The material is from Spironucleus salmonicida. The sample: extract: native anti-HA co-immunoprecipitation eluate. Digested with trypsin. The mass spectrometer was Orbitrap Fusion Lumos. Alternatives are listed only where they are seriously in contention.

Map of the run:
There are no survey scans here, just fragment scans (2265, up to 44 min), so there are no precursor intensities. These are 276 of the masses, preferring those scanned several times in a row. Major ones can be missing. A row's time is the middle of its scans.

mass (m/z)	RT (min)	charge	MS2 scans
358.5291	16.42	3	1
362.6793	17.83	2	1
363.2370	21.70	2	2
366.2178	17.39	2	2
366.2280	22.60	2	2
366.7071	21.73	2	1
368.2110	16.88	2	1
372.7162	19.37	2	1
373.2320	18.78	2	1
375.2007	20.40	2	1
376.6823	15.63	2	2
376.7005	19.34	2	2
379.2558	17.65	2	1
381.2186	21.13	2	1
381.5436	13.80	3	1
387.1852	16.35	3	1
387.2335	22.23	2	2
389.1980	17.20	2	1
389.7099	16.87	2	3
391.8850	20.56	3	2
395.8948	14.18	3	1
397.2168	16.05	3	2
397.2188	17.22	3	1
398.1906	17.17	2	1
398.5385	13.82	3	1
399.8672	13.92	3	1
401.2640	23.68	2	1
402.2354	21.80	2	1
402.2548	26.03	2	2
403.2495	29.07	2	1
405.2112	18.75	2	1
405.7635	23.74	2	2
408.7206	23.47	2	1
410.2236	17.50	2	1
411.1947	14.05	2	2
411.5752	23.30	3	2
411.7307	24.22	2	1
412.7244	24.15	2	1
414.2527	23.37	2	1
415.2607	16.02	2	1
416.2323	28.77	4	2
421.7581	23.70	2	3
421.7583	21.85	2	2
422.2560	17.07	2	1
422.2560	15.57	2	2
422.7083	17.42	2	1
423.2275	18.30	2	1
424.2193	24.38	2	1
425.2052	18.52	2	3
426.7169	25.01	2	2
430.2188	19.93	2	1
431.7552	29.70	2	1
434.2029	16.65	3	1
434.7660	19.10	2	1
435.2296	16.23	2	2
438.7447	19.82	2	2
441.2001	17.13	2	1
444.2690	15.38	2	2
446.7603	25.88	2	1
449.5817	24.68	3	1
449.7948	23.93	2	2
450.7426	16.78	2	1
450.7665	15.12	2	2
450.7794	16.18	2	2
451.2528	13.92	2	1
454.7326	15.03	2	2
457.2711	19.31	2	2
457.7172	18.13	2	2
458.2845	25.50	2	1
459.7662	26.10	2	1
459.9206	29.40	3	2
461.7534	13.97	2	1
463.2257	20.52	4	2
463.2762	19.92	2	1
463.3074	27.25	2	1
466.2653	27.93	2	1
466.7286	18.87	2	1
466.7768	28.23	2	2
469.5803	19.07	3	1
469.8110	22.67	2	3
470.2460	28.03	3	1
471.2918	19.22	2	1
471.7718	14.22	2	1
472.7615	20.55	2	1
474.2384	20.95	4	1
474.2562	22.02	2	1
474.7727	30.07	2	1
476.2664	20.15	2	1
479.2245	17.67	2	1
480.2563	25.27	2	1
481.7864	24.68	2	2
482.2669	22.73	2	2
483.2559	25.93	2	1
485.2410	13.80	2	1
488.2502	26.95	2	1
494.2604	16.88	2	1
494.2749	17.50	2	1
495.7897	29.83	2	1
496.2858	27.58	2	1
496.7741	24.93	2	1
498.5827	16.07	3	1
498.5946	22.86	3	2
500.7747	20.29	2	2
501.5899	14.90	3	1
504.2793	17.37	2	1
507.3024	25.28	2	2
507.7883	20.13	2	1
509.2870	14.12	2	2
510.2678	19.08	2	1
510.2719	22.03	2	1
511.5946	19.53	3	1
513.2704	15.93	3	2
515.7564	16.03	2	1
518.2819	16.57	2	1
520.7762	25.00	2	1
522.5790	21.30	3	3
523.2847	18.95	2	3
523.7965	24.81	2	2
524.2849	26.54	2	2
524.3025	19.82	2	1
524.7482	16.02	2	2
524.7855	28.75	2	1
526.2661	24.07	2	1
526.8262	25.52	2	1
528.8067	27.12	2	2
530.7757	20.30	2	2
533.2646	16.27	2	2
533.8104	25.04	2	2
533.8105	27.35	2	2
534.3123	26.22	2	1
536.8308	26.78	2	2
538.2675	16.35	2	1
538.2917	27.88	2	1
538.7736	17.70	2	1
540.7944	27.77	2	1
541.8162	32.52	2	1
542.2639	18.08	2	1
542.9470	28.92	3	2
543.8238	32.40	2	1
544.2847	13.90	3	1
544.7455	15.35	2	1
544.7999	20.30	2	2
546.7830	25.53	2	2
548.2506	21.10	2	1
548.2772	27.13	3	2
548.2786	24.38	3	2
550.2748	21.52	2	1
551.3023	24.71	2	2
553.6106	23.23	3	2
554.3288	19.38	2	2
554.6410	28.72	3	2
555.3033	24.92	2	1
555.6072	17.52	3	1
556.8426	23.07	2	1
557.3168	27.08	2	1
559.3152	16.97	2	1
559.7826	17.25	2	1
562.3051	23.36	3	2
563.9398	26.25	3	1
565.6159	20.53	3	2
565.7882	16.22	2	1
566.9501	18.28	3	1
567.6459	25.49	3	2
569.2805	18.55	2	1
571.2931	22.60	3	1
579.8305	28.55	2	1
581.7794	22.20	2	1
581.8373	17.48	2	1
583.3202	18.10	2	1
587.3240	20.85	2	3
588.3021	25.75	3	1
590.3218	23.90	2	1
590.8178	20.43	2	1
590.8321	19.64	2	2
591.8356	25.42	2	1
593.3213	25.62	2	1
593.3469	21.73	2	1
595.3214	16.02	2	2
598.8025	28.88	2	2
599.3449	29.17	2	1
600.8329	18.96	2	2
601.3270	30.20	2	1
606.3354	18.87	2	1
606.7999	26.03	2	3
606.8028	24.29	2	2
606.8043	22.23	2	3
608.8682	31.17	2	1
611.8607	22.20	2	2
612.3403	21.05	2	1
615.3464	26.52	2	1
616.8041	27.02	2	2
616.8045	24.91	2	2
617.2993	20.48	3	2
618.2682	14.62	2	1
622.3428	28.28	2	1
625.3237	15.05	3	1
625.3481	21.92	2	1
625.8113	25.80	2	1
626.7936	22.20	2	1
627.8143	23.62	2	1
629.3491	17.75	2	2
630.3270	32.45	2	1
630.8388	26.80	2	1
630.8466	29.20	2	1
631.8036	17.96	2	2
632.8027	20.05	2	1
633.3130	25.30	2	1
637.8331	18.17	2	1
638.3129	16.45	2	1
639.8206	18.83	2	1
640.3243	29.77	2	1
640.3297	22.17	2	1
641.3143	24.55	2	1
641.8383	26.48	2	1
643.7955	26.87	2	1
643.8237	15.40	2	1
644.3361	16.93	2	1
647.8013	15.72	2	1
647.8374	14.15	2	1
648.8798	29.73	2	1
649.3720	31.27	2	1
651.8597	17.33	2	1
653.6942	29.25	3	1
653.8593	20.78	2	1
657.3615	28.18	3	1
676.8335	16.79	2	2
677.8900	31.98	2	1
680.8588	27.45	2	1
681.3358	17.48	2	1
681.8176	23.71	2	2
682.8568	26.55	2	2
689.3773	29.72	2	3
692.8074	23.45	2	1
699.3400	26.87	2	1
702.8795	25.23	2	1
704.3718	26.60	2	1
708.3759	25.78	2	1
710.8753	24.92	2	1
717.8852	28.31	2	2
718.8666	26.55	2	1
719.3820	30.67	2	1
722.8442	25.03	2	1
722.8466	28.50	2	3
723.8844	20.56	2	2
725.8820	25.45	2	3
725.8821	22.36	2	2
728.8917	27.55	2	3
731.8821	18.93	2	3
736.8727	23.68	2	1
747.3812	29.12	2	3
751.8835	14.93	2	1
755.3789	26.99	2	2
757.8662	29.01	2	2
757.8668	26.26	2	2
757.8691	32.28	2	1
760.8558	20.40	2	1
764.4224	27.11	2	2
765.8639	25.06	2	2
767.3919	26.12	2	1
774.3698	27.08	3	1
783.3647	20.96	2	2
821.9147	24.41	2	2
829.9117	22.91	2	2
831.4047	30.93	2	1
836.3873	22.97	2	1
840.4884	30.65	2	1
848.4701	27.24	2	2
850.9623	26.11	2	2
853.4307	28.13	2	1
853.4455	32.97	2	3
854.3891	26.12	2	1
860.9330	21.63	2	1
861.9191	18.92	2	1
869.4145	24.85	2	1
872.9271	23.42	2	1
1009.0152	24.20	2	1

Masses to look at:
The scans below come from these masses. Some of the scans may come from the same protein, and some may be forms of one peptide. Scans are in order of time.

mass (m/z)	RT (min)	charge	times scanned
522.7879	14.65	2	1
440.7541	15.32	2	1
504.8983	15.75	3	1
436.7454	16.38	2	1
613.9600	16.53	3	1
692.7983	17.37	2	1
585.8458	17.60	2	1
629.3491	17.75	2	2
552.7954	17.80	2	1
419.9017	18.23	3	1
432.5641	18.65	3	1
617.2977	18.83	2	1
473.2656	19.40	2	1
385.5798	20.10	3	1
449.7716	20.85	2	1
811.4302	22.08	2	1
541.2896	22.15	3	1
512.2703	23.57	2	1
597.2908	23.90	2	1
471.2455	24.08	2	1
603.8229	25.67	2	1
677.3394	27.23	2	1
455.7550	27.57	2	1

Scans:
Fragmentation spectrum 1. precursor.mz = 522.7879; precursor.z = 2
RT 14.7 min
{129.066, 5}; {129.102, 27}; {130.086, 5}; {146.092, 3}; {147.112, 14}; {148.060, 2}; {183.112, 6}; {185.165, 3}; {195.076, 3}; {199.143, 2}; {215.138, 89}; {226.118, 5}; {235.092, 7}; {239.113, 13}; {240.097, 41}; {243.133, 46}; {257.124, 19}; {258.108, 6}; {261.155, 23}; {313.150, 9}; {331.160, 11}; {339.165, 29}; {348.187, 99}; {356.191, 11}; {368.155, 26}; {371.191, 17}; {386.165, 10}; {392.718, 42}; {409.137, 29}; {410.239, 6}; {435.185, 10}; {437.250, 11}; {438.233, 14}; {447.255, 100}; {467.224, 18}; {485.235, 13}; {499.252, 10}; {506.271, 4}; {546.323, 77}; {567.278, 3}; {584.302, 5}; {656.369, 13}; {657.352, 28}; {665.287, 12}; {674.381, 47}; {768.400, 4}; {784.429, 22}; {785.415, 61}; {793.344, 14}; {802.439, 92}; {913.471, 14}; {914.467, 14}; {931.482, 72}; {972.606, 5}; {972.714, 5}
Interpreted peaks: 147.112 [y1 +K] | 261.155 [y2 +N] | 348.187 [y3 +S] | 447.255 [y4 +V] | 546.323 [y5 +V] | 674.381 [y6 +Q] | 802.439 [y7 +Q] | 931.482 [y8 +E] | 243.133 [b2 +IE] | 371.191 [b3 +Q] | 499.252 [b4 +Q] | 129.102 [y1-18] | 130.086 [y1-17] | 331.160 [y3-17] | 656.369 [y6-18] | 657.352 [y6-17] | 785.415 [y7-17] | 392.718 [y7-18^2] | 913.471 [y8-18] | 215.138 [a2] | 199.143 [internal VV] | 240.097 [internal EQ-18] | 257.124 [internal QQ] | 258.108 [internal EQ] | 356.191 [internal QQV] | 368.155 [internal EQQ-18] | 386.165 [internal EQQ] | 485.235 [internal EQQV] | 914.467 [y8-18 isotope]
Peptide: IEQQVVSNK, 99%
Protein: WD40 domain-containing protein (SS50377_18519, V6LCP2)

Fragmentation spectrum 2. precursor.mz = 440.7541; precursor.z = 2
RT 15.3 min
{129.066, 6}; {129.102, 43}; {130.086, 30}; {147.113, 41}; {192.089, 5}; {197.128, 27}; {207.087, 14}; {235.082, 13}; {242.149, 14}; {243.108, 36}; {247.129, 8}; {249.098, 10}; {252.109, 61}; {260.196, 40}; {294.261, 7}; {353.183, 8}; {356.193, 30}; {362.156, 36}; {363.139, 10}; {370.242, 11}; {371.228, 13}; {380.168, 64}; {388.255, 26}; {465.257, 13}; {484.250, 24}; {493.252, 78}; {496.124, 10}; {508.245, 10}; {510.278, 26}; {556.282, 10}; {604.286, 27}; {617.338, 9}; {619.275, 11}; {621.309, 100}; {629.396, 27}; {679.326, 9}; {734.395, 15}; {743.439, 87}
Interpreted peaks: 147.113 [y1 +K] | 260.196 [y2 +I] | 388.255 [y3 +Q] | 629.396 [y5 +QI] | 743.439 [y6 +N] | 252.109 [b2 +HN] | 380.168 [b3 +Q] | 493.252 [b4 +I] | 247.129 [b4^2] | 621.309 [b5 +Q] | 734.395 [b6 +I] | 129.102 [y1-18] | 130.086 [y1-17] | 370.242 [y3-18] | 371.228 [y3-17] | 235.082 [b2-17] | 362.156 [b3-18] | 363.139 [b3-17] | 604.286 [b5-17] | 465.257 [a4] | 242.149 [internal QI] | 243.108 [internal NQ] | 356.193 [internal NQI] | 484.250 [internal NQIQ]
Peptide: HNQIQIK, 99%
Protein: WD40 domain-containing protein (SS50377_18519, V6LCP2)

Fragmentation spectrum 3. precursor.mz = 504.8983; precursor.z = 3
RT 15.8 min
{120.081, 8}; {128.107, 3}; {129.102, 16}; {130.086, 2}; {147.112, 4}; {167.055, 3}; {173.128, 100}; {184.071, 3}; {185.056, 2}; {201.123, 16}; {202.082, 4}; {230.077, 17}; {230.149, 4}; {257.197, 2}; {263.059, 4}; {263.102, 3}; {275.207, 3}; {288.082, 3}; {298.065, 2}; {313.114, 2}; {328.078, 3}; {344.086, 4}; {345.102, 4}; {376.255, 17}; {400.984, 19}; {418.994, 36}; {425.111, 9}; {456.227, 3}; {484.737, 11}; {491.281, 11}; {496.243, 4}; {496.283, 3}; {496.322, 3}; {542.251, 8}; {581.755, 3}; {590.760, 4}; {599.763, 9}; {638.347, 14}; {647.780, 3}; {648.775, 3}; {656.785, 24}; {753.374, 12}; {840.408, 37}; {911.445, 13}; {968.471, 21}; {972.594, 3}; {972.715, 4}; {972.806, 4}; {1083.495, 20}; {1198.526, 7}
Interpreted peaks: 147.112 [y1 +K] | 275.207 [y2 +K] | 376.255 [y3 +T] | 491.281 [y4 +D] | 638.347 [y5 +F] | 753.374 [y6 +D] | 840.408 [y7 +S] | 911.445 [y8 +A] | 456.227 [y8^2] | 968.471 [y9 +G] | 484.737 [y9^2] | 1083.495 [y10 +D] | 542.251 [y10^2] | 1198.526 [y11 +D] | 599.763 [y11^2] | 656.785 [y12^2 +N] | 201.123 [b2 +TV] | 129.102 [y1-18] | 130.086 [y1-17] | 257.197 [y2-18] | 590.760 [y11-18^2] | 647.780 [y12-18^2] | 173.128 [a2] | 202.082 [internal ND-28] | 230.077 [internal ND] | 230.149 [internal TK] | 263.102 [internal DF] | 288.082 [internal DDG] | 345.102 [internal NDD] | 120.081 [immonium F]
Peptide: TVNDDGASDFDTKK, 99%
Protein: WD40 domain-containing protein (SS50377_18519, V6LCP2)

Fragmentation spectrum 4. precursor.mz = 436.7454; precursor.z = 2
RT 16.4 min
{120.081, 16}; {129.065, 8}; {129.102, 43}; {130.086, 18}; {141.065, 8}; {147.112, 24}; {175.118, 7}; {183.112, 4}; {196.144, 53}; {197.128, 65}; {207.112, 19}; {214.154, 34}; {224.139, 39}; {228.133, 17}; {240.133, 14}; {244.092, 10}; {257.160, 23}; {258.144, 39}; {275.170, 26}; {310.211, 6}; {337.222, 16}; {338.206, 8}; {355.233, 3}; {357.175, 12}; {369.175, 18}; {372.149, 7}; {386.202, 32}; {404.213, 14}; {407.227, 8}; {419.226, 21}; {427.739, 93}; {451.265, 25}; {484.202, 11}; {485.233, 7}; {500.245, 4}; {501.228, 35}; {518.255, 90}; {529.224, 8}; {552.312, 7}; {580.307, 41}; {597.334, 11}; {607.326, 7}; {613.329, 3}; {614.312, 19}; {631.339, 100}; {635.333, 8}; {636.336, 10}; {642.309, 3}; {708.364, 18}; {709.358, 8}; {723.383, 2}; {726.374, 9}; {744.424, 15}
Interpreted peaks: 147.112 [y1 +K] | 275.170 [y2 +Q] | 404.213 [y3 +E] | 518.255 [y4 +N] | 631.339 [y5 +L] | 744.424 [y6 +L] | 355.233 [b3 +QLL] | 726.374 [b6 +NEQ] | 129.102 [y1-18] | 130.086 [y1-17] | 257.160 [y2-18] | 258.144 [y2-17] | 386.202 [y3-18] | 500.245 [y4-18] | 501.228 [y4-17] | 613.329 [y5-18] | 614.312 [y5-17] | 224.139 [b2-18] | 337.222 [b3-18] | 338.206 [b3-17] | 451.265 [b4-18] | 580.307 [b5-18] | 708.364 [b6-18] | 214.154 [a2] | 427.739 [p-18^2] | 228.133 [internal LN] | 244.092 [internal NE] | 357.175 [internal LNE] | 372.149 [internal NEQ] | 485.233 [internal LNEQ]
Peptide: QLLNEQK, 95%
Protein: WD40 domain-containing protein (SS50377_18519, V6LCP2)

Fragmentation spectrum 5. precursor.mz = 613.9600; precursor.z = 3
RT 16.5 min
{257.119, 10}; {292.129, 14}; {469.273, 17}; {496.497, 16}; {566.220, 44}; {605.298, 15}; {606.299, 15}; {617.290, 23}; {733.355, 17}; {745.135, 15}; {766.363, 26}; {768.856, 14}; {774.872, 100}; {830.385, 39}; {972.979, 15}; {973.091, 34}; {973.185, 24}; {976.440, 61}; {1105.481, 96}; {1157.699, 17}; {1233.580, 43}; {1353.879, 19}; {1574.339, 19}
Interpreted peaks: 605.298 [y5] | 733.355 [y6 +Q] | 976.440 [y8 +NE] | 1105.481 [y9 +E] | 1233.580 [y10 +K] | 617.290 [y10^2] | 774.872 [y13^2 +AML] | 292.129 [b2 +YQ] | 766.363 [y13-17^2] | 830.385 [y14-17^2]
Peptide: YQAMLKENEQQSQSR, 90%
Protein: WD40 domain-containing protein (SS50377_18519, V6LCP2)

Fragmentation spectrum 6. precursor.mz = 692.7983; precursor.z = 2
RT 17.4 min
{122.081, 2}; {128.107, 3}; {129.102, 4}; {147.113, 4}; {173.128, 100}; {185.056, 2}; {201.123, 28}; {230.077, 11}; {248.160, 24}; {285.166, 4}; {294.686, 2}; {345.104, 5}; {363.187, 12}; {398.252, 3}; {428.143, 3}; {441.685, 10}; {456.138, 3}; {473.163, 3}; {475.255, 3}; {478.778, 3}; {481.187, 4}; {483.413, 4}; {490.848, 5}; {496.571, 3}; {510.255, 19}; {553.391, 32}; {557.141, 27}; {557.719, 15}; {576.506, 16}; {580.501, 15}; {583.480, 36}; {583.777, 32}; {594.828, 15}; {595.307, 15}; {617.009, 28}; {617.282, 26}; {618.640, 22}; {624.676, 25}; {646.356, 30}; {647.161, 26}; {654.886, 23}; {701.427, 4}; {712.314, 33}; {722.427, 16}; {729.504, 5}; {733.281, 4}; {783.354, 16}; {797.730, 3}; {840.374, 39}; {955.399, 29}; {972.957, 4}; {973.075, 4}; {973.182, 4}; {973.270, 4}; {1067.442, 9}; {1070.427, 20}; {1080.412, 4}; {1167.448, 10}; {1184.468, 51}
Relative to scan 3, this peptide measures about 128.09 Da lighter. The peaks in common include scan 3's b2 and y1. Moved by the same mass: that scan's y3 to 248.160 (y2 here), y4 to 363.187 (y3 here), y5 to 510.255 (y4 here), y7 to 712.314 (y6 here), y8 to 783.354 (y7 here).
Interpreted peaks: 147.113 [y1 +K] | 248.160 [y2 +T] | 363.187 [y3 +D] | 510.255 [y4 +F] | 712.314 [y6 +SD] | 783.354 [y7 +A] | 840.374 [y8 +G] | 955.399 [y9 +D] | 1070.427 [y10 +D] | 1184.468 [y11 +N] | 201.123 [b2 +TV] | 129.102 [y1-18] | 1167.448 [y11-17] | 173.128 [a2] | 230.077 [internal ND] | 345.104 [internal NDD]
Peptide: TVNDDGASDFDTK, 99%
Protein: WD40 domain-containing protein (SS50377_18519, V6LCP2)

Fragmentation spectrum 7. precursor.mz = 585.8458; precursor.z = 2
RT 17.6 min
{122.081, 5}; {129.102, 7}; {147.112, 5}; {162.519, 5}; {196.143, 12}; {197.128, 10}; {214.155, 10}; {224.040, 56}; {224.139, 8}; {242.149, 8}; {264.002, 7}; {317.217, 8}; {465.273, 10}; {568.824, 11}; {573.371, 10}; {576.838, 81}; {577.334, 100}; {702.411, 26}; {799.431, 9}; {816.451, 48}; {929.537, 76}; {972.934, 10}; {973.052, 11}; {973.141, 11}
Relative to scan 4, this peptide measures about 298.20 Da heavier. Shared peaks include that scan's y1. Shifted by that mass: scan 4's y2 to 573.371 (y5 here), y3 to 702.411 (y6 here), y4 to 816.451 (y7 here), y5 to 929.537 (y8 here).
Interpreted peaks: 147.112 [y1 +K] | 317.217 [y3 +GI] | 573.371 [y5 +QK] | 702.411 [y6 +E] | 816.451 [y7 +N] | 929.537 [y8 +L] | 465.273 [y8^2] | 242.149 [b2 +QL] | 129.102 [y1-18] | 799.431 [y7-17] | 224.139 [b2-18] | 214.155 [a2] | 576.838 [p-18^2] | 577.334 [p-17^2]
Peptide: QLLNEQKGIK, 99%
Protein: WD40 domain-containing protein (SS50377_18519, V6LCP2)

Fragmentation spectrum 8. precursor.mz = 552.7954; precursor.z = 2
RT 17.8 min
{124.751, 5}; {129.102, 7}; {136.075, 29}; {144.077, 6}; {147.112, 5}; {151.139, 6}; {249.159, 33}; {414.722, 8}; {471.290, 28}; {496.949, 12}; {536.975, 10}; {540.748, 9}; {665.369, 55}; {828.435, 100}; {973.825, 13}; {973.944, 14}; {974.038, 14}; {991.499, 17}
Interpreted peaks: 147.112 [y1 +K] | 471.290 [y5] | 665.369 [y7 +GH] | 828.435 [y8 +Y] | 414.722 [y8^2] | 991.499 [y9 +Y] | 129.102 [y1-18] | 249.159 [a2] | 136.075 [immonium Y]
Peptide: LYYGHAGPVK, 99%
Protein: WD40 domain-containing protein (SS50377_18519, V6LCP2)

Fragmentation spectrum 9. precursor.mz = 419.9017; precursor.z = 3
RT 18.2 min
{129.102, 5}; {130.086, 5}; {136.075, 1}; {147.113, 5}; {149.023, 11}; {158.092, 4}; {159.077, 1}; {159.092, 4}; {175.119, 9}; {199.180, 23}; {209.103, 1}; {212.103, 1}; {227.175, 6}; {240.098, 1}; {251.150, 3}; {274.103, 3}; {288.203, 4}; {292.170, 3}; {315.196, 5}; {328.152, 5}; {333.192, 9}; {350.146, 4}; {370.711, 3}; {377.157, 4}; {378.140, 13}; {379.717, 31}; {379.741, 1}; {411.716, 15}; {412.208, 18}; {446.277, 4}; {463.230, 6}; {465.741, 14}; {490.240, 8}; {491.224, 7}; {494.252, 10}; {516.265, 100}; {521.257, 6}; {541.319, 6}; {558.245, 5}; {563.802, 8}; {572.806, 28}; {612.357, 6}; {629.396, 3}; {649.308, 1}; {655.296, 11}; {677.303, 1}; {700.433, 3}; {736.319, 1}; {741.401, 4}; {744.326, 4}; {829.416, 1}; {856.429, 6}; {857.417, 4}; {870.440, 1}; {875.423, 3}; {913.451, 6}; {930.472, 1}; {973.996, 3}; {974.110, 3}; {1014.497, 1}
Interpreted peaks: 175.119 [y1 +R] | 288.203 [y2 +L] | 315.196 [y5^2 +ANR] | 379.717 [y6^2 +E] | 930.472 [y8 +GD] | 465.741 [y8^2] | 516.265 [y9^2 +T] | 572.806 [y10^2 +I] | 227.175 [b2 +II] | 158.092 [y1-17] | 541.319 [y4-17] | 612.357 [y5-17] | 741.401 [y6-17] | 370.711 [y6-18^2] | 856.429 [y7-17] | 913.451 [y8-17] | 1014.497 [y9-17] | 563.802 [y10-18^2] | 199.180 [a2] | 159.077 [internal TG] | 274.103 [internal TGD]
Peptide: IITGDEANRLR, 99%
Protein: WD40 domain-containing protein (SS50377_18519, V6LCP2)

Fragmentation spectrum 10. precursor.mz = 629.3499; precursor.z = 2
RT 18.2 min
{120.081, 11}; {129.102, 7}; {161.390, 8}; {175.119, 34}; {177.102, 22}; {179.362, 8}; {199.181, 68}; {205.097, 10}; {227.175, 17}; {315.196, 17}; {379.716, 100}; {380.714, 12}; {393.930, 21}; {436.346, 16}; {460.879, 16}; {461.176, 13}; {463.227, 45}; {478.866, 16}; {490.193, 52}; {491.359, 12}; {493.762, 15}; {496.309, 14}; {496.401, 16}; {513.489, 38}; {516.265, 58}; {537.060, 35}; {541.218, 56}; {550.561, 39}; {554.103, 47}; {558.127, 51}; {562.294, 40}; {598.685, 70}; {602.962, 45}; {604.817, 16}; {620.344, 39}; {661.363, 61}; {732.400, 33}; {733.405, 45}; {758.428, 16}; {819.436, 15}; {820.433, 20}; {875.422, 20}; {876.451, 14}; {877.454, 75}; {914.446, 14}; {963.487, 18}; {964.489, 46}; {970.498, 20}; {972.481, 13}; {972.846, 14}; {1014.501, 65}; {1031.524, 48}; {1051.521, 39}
The same neutral mass as scan 9, in a different charge state and at about the same time. Recurring here: scan 9's b2, y1, y5^2, y6^2 and y9^2.
Interpreted peaks: 175.119 [y1 +R] | 315.196 [y5^2] | 758.428 [y6 +E] | 379.716 [y6^2] | 1031.524 [y9 +TGD] | 516.265 [y9^2] | 227.175 [b2 +II] | 970.498 [b9] | 1014.501 [y9-17] | 199.181 [a2] | 620.344 [p-18^2]
Peptide: IITGDEANRLR, 98%
Protein: WD40 domain-containing protein (SS50377_18519, V6LCP2)

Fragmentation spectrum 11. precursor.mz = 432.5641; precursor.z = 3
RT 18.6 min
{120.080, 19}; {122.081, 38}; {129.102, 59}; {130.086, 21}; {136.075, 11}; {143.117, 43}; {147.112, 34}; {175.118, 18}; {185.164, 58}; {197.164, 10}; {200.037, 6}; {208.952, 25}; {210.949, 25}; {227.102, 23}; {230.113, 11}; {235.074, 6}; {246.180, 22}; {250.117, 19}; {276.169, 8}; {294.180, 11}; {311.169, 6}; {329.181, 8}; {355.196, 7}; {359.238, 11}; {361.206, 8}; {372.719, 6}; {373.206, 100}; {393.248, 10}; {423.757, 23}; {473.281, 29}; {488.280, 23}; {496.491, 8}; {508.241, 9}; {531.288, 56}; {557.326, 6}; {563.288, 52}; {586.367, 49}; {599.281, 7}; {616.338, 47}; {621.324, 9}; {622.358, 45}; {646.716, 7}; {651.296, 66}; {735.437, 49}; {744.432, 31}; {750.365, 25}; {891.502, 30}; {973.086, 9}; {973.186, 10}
Interpreted peaks: 175.118 [y1 +R] | 359.238 [y3 +AL] | 488.280 [y4 +E] | 616.338 [y5 +Q] | 744.432 [y6 +K] | 372.719 [y6^2] | 891.502 [y7 +F] | 563.288 [y9^2 +SM[+15.9949]] | 531.288 [y9-64^2] | 143.117 [a2] | 120.080 [immonium F]
Peptide: AVSM[+15.9949]FKQEALR, 99%
Protein: WD40 domain-containing protein (SS50377_18519, V6LCP2)

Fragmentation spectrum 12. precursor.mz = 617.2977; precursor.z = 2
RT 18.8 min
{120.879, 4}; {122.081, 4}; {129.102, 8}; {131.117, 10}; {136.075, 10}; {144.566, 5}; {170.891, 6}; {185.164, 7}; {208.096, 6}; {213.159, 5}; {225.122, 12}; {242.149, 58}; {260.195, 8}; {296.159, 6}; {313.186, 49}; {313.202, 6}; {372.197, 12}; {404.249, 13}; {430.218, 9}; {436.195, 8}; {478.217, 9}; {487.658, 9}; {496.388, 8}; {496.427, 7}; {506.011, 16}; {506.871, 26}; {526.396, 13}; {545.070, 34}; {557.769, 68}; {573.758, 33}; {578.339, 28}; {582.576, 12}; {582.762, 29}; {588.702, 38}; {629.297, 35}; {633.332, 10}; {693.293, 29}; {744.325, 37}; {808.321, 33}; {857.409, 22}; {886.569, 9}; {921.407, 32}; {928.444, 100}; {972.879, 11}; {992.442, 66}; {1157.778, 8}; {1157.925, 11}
Interpreted peaks: 436.195 [y3 +NM[+15.9949]R] | 693.293 [y6 +AAD] | 808.321 [y7 +D] | 921.407 [y8 +L] | 992.442 [y9 +A] | 242.149 [b2 +LQ] | 313.186 [b3 +A] | 372.197 [y3-64] | 629.297 [y6-64] | 744.325 [y7-64] | 857.409 [y8-64] | 928.444 [y9-64] | 225.122 [b2-17] | 296.159 [b3-17]
Peptide: LQALDAADNM[+15.9949]R, 99%
Protein: WD40 domain-containing protein (SS50377_18519, V6LCP2)

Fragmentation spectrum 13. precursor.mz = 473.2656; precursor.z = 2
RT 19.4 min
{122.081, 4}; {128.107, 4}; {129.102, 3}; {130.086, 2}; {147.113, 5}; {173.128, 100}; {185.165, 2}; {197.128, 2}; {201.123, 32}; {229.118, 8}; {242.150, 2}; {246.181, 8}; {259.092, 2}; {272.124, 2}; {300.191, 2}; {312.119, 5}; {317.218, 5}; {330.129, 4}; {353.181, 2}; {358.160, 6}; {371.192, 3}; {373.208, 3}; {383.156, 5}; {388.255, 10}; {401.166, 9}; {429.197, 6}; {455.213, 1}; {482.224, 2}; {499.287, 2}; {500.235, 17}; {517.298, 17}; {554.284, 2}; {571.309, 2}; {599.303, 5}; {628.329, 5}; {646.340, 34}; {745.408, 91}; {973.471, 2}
Interpreted peaks: 147.113 [y1 +K] | 246.181 [y2 +V] | 317.218 [y3 +A] | 388.255 [y4 +A] | 517.298 [y5 +E] | 646.340 [y6 +E] | 745.408 [y7 +V] | 373.208 [y7^2] | 201.123 [b2 +SI] | 300.191 [b3 +V] | 129.102 [y1-18] | 130.086 [y1-17] | 499.287 [y5-18] | 628.329 [y6-18] | 173.128 [a2] | 229.118 [internal VE] | 242.150 [internal AAV] | 259.092 [internal EE] | 272.124 [internal EAA] | 312.119 [internal EEA-18] | 330.129 [internal EEA] | 358.160 [internal VEE] | 371.192 [internal EAAV] | 401.166 [internal EEAA] | 429.197 [internal VEEA]
Peptide: SIVEEAAVK, 99%
Protein: WD40 domain-containing protein (SS50377_18519, V6LCP2)

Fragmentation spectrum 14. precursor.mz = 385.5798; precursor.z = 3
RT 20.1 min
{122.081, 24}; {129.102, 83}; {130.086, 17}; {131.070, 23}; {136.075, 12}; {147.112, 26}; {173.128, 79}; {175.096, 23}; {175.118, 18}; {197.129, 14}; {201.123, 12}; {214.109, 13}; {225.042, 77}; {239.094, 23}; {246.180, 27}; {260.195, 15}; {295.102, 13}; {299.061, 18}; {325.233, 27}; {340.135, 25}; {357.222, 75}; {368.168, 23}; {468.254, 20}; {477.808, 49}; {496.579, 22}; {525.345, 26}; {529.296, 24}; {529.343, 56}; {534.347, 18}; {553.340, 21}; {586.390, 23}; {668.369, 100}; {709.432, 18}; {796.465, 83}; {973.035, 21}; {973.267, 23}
Interpreted peaks: 147.112 [y1 +K] | 246.180 [y2 +V] | 477.808 [y8^2] | 534.347 [y9^2 +L] | 201.123 [b2 +SL] | 357.222 [b3 +R] | 553.340 [b5 +PV] | 668.369 [b6 +D] | 796.465 [b7 +K] | 129.102 [y1-18] | 130.086 [y1-17] | 525.345 [y9-18^2] | 173.128 [a2] | 197.129 [internal PV] | 468.254 [internal RPVD]
Peptide: SLRPVDKIVK, 99%
Protein: WD40 domain-containing protein (SS50377_18519, V6LCP2)

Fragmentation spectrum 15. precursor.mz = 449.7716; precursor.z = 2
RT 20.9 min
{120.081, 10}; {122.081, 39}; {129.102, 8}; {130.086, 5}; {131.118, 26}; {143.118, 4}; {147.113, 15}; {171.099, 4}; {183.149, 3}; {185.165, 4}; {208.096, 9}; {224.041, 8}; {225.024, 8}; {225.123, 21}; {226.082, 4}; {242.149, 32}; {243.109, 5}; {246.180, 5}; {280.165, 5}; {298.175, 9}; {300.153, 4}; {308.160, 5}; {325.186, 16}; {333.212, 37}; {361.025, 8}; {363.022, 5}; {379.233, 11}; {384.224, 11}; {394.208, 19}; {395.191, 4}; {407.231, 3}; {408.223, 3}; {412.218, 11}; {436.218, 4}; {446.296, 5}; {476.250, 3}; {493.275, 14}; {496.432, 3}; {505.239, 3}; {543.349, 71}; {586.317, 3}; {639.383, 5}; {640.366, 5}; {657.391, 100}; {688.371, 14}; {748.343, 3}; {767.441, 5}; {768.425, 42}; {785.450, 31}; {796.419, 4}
Interpreted peaks: 147.113 [y1 +K] | 246.180 [y2 +V] | 333.212 [y3 +S] | 446.296 [y4 +I] | 543.349 [y5 +P] | 657.391 [y6 +N] | 785.450 [y7 +Q] | 242.149 [b2 +IQ] | 129.102 [y1-18] | 130.086 [y1-17] | 639.383 [y6-18] | 640.366 [y6-17] | 767.441 [y7-18] | 768.425 [y7-17] | 384.224 [y7-18^2] | 225.123 [b2-17] | 436.218 [b4-17] | 243.109 [internal QN] | 280.165 [internal PIS-18] | 298.175 [internal PIS] | 325.186 [internal NPI] | 412.218 [internal NPIS]
Peptide: IQNPISVK, 99%
Protein: WD40 domain-containing protein (SS50377_18519, V6LCP2)

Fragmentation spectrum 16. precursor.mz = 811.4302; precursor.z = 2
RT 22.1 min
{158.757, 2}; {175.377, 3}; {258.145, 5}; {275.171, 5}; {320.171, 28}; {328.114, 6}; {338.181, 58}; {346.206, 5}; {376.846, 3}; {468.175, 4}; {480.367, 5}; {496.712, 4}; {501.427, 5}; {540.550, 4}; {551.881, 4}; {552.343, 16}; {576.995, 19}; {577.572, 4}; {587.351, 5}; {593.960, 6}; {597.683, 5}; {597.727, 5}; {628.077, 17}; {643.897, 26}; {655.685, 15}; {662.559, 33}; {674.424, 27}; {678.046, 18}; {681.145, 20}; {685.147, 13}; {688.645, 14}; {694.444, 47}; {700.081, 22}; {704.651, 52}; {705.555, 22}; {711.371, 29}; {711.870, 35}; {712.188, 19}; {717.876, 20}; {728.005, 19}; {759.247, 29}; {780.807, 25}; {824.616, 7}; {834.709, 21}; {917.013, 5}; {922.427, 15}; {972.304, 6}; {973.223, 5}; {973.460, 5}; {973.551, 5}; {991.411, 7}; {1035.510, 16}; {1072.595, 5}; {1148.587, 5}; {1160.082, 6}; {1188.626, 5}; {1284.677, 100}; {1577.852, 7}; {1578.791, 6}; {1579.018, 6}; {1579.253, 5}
Interpreted peaks: 275.171 [y2 +QK] | 346.206 [y3 +A] | 587.351 [y5 +LQ] | 1072.595 [y10] | 1284.677 [y12 +PD] | 711.371 [y13^2 +H] | 338.181 [b3 +SIH] | 922.427 [b9] | 1035.510 [b10 +I] | 1148.587 [b11 +L] | 258.145 [y2-17] | 320.171 [b3-18] | 328.114 [internal PDD] | 711.870 [y13^2 isotope]
Peptide: SIHPDDSAVILQAQK, 99%
Protein: WD40 domain-containing protein (SS50377_18519, V6LCP2)

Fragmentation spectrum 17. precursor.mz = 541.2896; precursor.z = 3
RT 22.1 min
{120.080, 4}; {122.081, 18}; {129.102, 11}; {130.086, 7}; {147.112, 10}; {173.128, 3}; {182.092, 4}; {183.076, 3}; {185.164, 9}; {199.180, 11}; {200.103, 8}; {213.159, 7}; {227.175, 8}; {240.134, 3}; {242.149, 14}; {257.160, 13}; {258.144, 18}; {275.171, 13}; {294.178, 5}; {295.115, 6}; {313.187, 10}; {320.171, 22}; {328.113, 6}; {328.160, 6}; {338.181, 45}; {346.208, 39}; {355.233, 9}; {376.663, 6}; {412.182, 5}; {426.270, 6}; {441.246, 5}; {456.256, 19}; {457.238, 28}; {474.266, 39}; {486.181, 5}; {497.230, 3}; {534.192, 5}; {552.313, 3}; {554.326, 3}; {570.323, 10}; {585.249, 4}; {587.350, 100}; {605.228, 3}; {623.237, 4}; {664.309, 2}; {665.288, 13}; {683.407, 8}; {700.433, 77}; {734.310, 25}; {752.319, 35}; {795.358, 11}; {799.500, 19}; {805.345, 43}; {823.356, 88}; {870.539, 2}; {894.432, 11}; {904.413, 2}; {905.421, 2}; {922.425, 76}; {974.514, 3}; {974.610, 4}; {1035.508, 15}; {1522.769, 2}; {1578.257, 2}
The same neutral mass as scan 16, in a different charge state and at about the same time. Shared peaks include scan 16's b3, b9, b10, y2, y3 and y5.
Interpreted peaks: 147.112 [y1 +K] | 275.171 [y2 +Q] | 346.208 [y3 +A] | 474.266 [y4 +Q] | 587.350 [y5 +L] | 294.178 [y5^2] | 700.433 [y6 +I] | 799.500 [y7 +V] | 870.539 [y8 +A] | 338.181 [b3 +SIH] | 665.288 [b6 +PDD] | 752.319 [b7 +S] | 376.663 [b7^2] | 823.356 [b8 +A] | 412.182 [b8^2] | 922.425 [b9 +V] | 1035.508 [b10 +I] | 129.102 [y1-18] | 130.086 [y1-17] | 257.160 [y2-18] | 258.144 [y2-17] | 456.256 [y4-18] | 457.238 [y4-17] | 570.323 [y5-17] | 683.407 [y6-17] | 320.171 [b3-18] | 734.310 [b7-18] | 805.345 [b8-18] | 904.413 [b9-18] | 173.128 [a2] | 795.358 [a8] | 894.432 [a9] | 185.164 [internal VI-28] | 199.180 [internal IL-28] | 200.103 [internal QA] | 213.159 [internal VI] | 227.175 [internal IL] | 242.149 [internal LQ] | 313.187 [internal LQA] | 328.113 [internal PDD] | 328.160 [internal QAQ] | 355.233 [internal ILQ] | 426.270 [internal ILQA] | 441.246 [internal LQAQ] | 486.181 [internal PDDSA] | 585.249 [internal PDDSAV]
Peptide: SIHPDDSAVILQAQK, 99%
Protein: WD40 domain-containing protein (SS50377_18519, V6LCP2)

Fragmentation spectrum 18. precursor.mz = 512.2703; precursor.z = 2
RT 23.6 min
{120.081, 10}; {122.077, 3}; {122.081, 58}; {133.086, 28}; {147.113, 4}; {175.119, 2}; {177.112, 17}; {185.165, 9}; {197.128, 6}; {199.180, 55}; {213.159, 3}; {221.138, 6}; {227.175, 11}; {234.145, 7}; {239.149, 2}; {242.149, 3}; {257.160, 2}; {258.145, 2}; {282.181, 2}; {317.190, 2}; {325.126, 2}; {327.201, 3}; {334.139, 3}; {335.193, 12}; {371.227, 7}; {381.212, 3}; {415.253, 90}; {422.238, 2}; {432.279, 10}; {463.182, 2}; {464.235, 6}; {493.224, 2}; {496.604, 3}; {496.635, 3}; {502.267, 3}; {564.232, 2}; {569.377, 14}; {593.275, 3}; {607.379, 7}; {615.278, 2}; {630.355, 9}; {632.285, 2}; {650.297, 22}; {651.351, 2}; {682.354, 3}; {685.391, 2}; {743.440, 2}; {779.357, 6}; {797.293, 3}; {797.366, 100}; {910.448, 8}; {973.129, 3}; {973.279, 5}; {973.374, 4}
Interpreted peaks: 147.113 [y1 +K] | 234.145 [y2 +S] | 335.193 [y3 +T] | 464.235 [y4 +E] | 593.275 [y5 +E] | 650.297 [y6 +G] | 797.366 [y7 +F] | 910.448 [y8 +I] | 227.175 [b2 +LI] | 632.285 [y6-18] | 779.357 [y7-18] | 199.180 [a2] | 334.139 [internal FGE] | 463.182 [internal FGEE] | 120.081 [immonium F]
Peptide: LIFGEETSK, 99%
Protein: WD40 domain-containing protein (SS50377_18519, V6LCP2)

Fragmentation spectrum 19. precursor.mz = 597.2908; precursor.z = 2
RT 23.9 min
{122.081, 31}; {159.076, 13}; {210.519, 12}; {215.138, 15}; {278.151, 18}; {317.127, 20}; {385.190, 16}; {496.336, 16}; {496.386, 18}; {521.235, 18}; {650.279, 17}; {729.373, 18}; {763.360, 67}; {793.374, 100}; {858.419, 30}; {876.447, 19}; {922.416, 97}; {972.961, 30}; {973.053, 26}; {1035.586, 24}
Interpreted peaks: 278.151 [y2 +MK] | 521.235 [y4 +QD] | 650.279 [y5 +E] | 763.360 [y6 +L] | 876.447 [y7 +I] | 317.127 [b3 +QGM]
Peptide: QGMILEQDMK selected as M+1, 90%

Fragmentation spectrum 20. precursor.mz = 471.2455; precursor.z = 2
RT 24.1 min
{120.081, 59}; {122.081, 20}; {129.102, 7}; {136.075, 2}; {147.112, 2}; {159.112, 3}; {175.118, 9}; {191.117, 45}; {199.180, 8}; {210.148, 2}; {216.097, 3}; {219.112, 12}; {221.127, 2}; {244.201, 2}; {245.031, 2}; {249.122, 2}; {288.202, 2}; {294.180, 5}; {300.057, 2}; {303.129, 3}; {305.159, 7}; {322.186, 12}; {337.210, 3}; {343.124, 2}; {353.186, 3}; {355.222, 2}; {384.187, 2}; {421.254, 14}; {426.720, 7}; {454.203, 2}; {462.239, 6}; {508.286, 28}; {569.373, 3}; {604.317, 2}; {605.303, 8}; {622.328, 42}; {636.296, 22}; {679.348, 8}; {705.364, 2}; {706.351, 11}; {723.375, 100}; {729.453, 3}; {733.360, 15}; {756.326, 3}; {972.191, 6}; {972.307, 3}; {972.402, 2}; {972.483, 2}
Interpreted peaks: 175.118 [y1 +R] | 322.186 [y2 +F] | 421.254 [y3 +V] | 508.286 [y4 +S] | 622.328 [y5 +N] | 723.375 [y6 +T] | 219.112 [b2 +AF] | 305.159 [y2-17] | 604.317 [y5-18] | 605.303 [y5-17] | 705.364 [y6-18] | 706.351 [y6-17] | 353.186 [y6-18^2] | 426.720 [y7-18^2] | 191.117 [a2] | 462.239 [p-18^2] | 216.097 [internal TN] | 221.127 [internal FT-28] | 249.122 [internal FT] | 303.129 [internal TNS] | 120.081 [immonium F]
Peptide: AFTNSVFR, 99%
Protein: WD40 domain-containing protein (SS50377_18519, V6LCP2)

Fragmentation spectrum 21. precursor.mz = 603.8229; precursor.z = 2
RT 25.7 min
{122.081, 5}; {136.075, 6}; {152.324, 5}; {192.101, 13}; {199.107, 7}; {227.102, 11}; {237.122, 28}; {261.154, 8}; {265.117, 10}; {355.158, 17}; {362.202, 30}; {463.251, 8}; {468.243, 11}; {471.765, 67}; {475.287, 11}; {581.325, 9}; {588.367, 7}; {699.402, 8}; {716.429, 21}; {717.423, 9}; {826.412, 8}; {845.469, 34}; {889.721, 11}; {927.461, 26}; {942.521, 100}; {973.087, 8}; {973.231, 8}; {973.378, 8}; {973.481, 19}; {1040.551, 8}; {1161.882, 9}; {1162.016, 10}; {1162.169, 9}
Interpreted peaks: 261.154 [y3 +GGK] | 362.202 [y4 +T] | 475.287 [y5 +I] | 588.367 [y6 +L] | 716.429 [y7 +Q] | 845.469 [y8 +E] | 942.521 [y9 +P] | 471.765 [y9^2] | 265.117 [b2 +YT] | 699.402 [y7-17] | 463.251 [y9-17^2] | 237.122 [a2] | 199.107 [internal TP] | 227.102 [internal PE] | 355.158 [internal PEQ] | 468.243 [internal PEQL] | 581.325 [internal PEQLI] | 136.075 [immonium Y]
Peptide: YTPEQLITGGK, 99%
Protein: WD40 domain-containing protein (SS50377_18519, V6LCP2)

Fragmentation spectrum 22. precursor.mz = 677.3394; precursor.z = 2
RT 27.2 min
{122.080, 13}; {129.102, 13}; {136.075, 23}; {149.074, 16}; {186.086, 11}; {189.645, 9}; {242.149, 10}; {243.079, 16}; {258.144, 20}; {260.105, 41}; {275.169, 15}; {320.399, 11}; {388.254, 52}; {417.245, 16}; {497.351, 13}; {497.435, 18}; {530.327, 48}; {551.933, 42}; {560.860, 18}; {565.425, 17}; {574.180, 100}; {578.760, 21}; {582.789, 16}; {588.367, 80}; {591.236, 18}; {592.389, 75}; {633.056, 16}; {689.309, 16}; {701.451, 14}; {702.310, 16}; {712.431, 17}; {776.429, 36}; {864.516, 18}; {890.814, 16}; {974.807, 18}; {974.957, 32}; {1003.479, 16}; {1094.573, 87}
Interpreted peaks: 275.169 [y2 +QK] | 388.254 [y3 +I] | 588.367 [y5 +SI] | 701.451 [y6 +I] | 864.516 [y7 +Y] | 1094.573 [y9 +DD] | 260.105 [b2 +MQ] | 129.102 [y1-18] | 258.144 [y2-17] | 243.079 [b2-17] | 136.075 [immonium Y]
Peptide: MQDDYISIIQK, 99%
Protein: WD40 domain-containing protein (SS50377_18519, V6LCP2)

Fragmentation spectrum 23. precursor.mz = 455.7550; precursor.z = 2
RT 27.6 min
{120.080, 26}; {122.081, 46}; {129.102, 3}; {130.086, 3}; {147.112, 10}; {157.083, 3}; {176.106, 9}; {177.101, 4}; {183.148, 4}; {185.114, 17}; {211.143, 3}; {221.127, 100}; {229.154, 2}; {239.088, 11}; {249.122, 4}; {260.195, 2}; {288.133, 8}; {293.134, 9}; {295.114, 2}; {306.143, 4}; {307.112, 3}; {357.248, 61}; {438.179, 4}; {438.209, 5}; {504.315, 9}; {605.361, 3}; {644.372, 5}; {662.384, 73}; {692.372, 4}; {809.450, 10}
Interpreted peaks: 147.112 [y1 +K] | 260.195 [y2 +L] | 357.248 [y3 +P] | 504.315 [y4 +F] | 605.361 [y5 +T] | 662.384 [y6 +G] | 809.450 [y7 +F] | 249.122 [b2 +TF] | 306.143 [b3 +G] | 129.102 [y1-18] | 130.086 [y1-17] | 644.372 [y6-18] | 288.133 [b3-18] | 221.127 [a2] | 183.148 [internal PL-28] | 211.143 [internal PL] | 120.080 [immonium F]
Peptide: TFGTFPLK, 99%
Protein: WD40 domain-containing protein (SS50377_18519, V6LCP2)

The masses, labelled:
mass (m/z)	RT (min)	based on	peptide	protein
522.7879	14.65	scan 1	IEQQVVSNK	WD40 domain-containing protein (V6LCP2)
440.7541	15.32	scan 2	HNQIQIK	WD40 domain-containing protein (V6LCP2)
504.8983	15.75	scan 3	TVNDDGASDFDTKK	WD40 domain-containing protein (V6LCP2)
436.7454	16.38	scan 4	QLLNEQK	WD40 domain-containing protein (V6LCP2)
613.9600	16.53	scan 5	YQAMLKENEQQSQSR	WD40 domain-containing protein (V6LCP2)
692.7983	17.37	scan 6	TVNDDGASDFDTK	WD40 domain-containing protein (V6LCP2)
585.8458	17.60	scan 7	QLLNEQKGIK	WD40 domain-containing protein (V6LCP2)
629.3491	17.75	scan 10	IITGDEANRLR	WD40 domain-containing protein (V6LCP2)
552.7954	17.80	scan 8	LYYGHAGPVK	WD40 domain-containing protein (V6LCP2)
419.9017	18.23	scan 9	IITGDEANRLR	WD40 domain-containing protein (V6LCP2)
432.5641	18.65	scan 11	AVSM[+15.9949]FKQEALR	WD40 domain-containing protein (V6LCP2)
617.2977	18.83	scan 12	LQALDAADNM[+15.9949]R	WD40 domain-containing protein (V6LCP2)
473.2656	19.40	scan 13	SIVEEAAVK	WD40 domain-containing protein (V6LCP2)
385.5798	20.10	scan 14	SLRPVDKIVK	WD40 domain-containing protein (V6LCP2)
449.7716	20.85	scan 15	IQNPISVK	WD40 domain-containing protein (V6LCP2)
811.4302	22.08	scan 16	SIHPDDSAVILQAQK	WD40 domain-containing protein (V6LCP2)
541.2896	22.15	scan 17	SIHPDDSAVILQAQK	WD40 domain-containing protein (V6LCP2)
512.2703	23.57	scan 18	LIFGEETSK	WD40 domain-containing protein (V6LCP2)
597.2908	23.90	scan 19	QGMILEQDMK selected as M+1	-
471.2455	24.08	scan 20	AFTNSVFR	WD40 domain-containing protein (V6LCP2)
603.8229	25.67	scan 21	YTPEQLITGGK	WD40 domain-containing protein (V6LCP2)
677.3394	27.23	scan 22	MQDDYISIIQK	WD40 domain-containing protein (V6LCP2)
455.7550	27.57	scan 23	TFGTFPLK	WD40 domain-containing protein (V6LCP2)

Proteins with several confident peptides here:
- Scans 1, 2, 3, 4, 5, 6, 7, 8, 9, 10, 11, 12, 13, 14, 15, 16, 17, 18, 20, 21, 22 and 23: 20 peptides of WD40 domain-containing protein (SS50377_18519, V6LCP2). These scans cover residues 5-13, 180-187, 193-203, 418-427, 635-643, 742-750, 963-970, 1175-1185, 1204-1218, 1363-1369, 1373-1406, 1435-1468, 1531-1541 and 1653-1663 of its 2261 residues.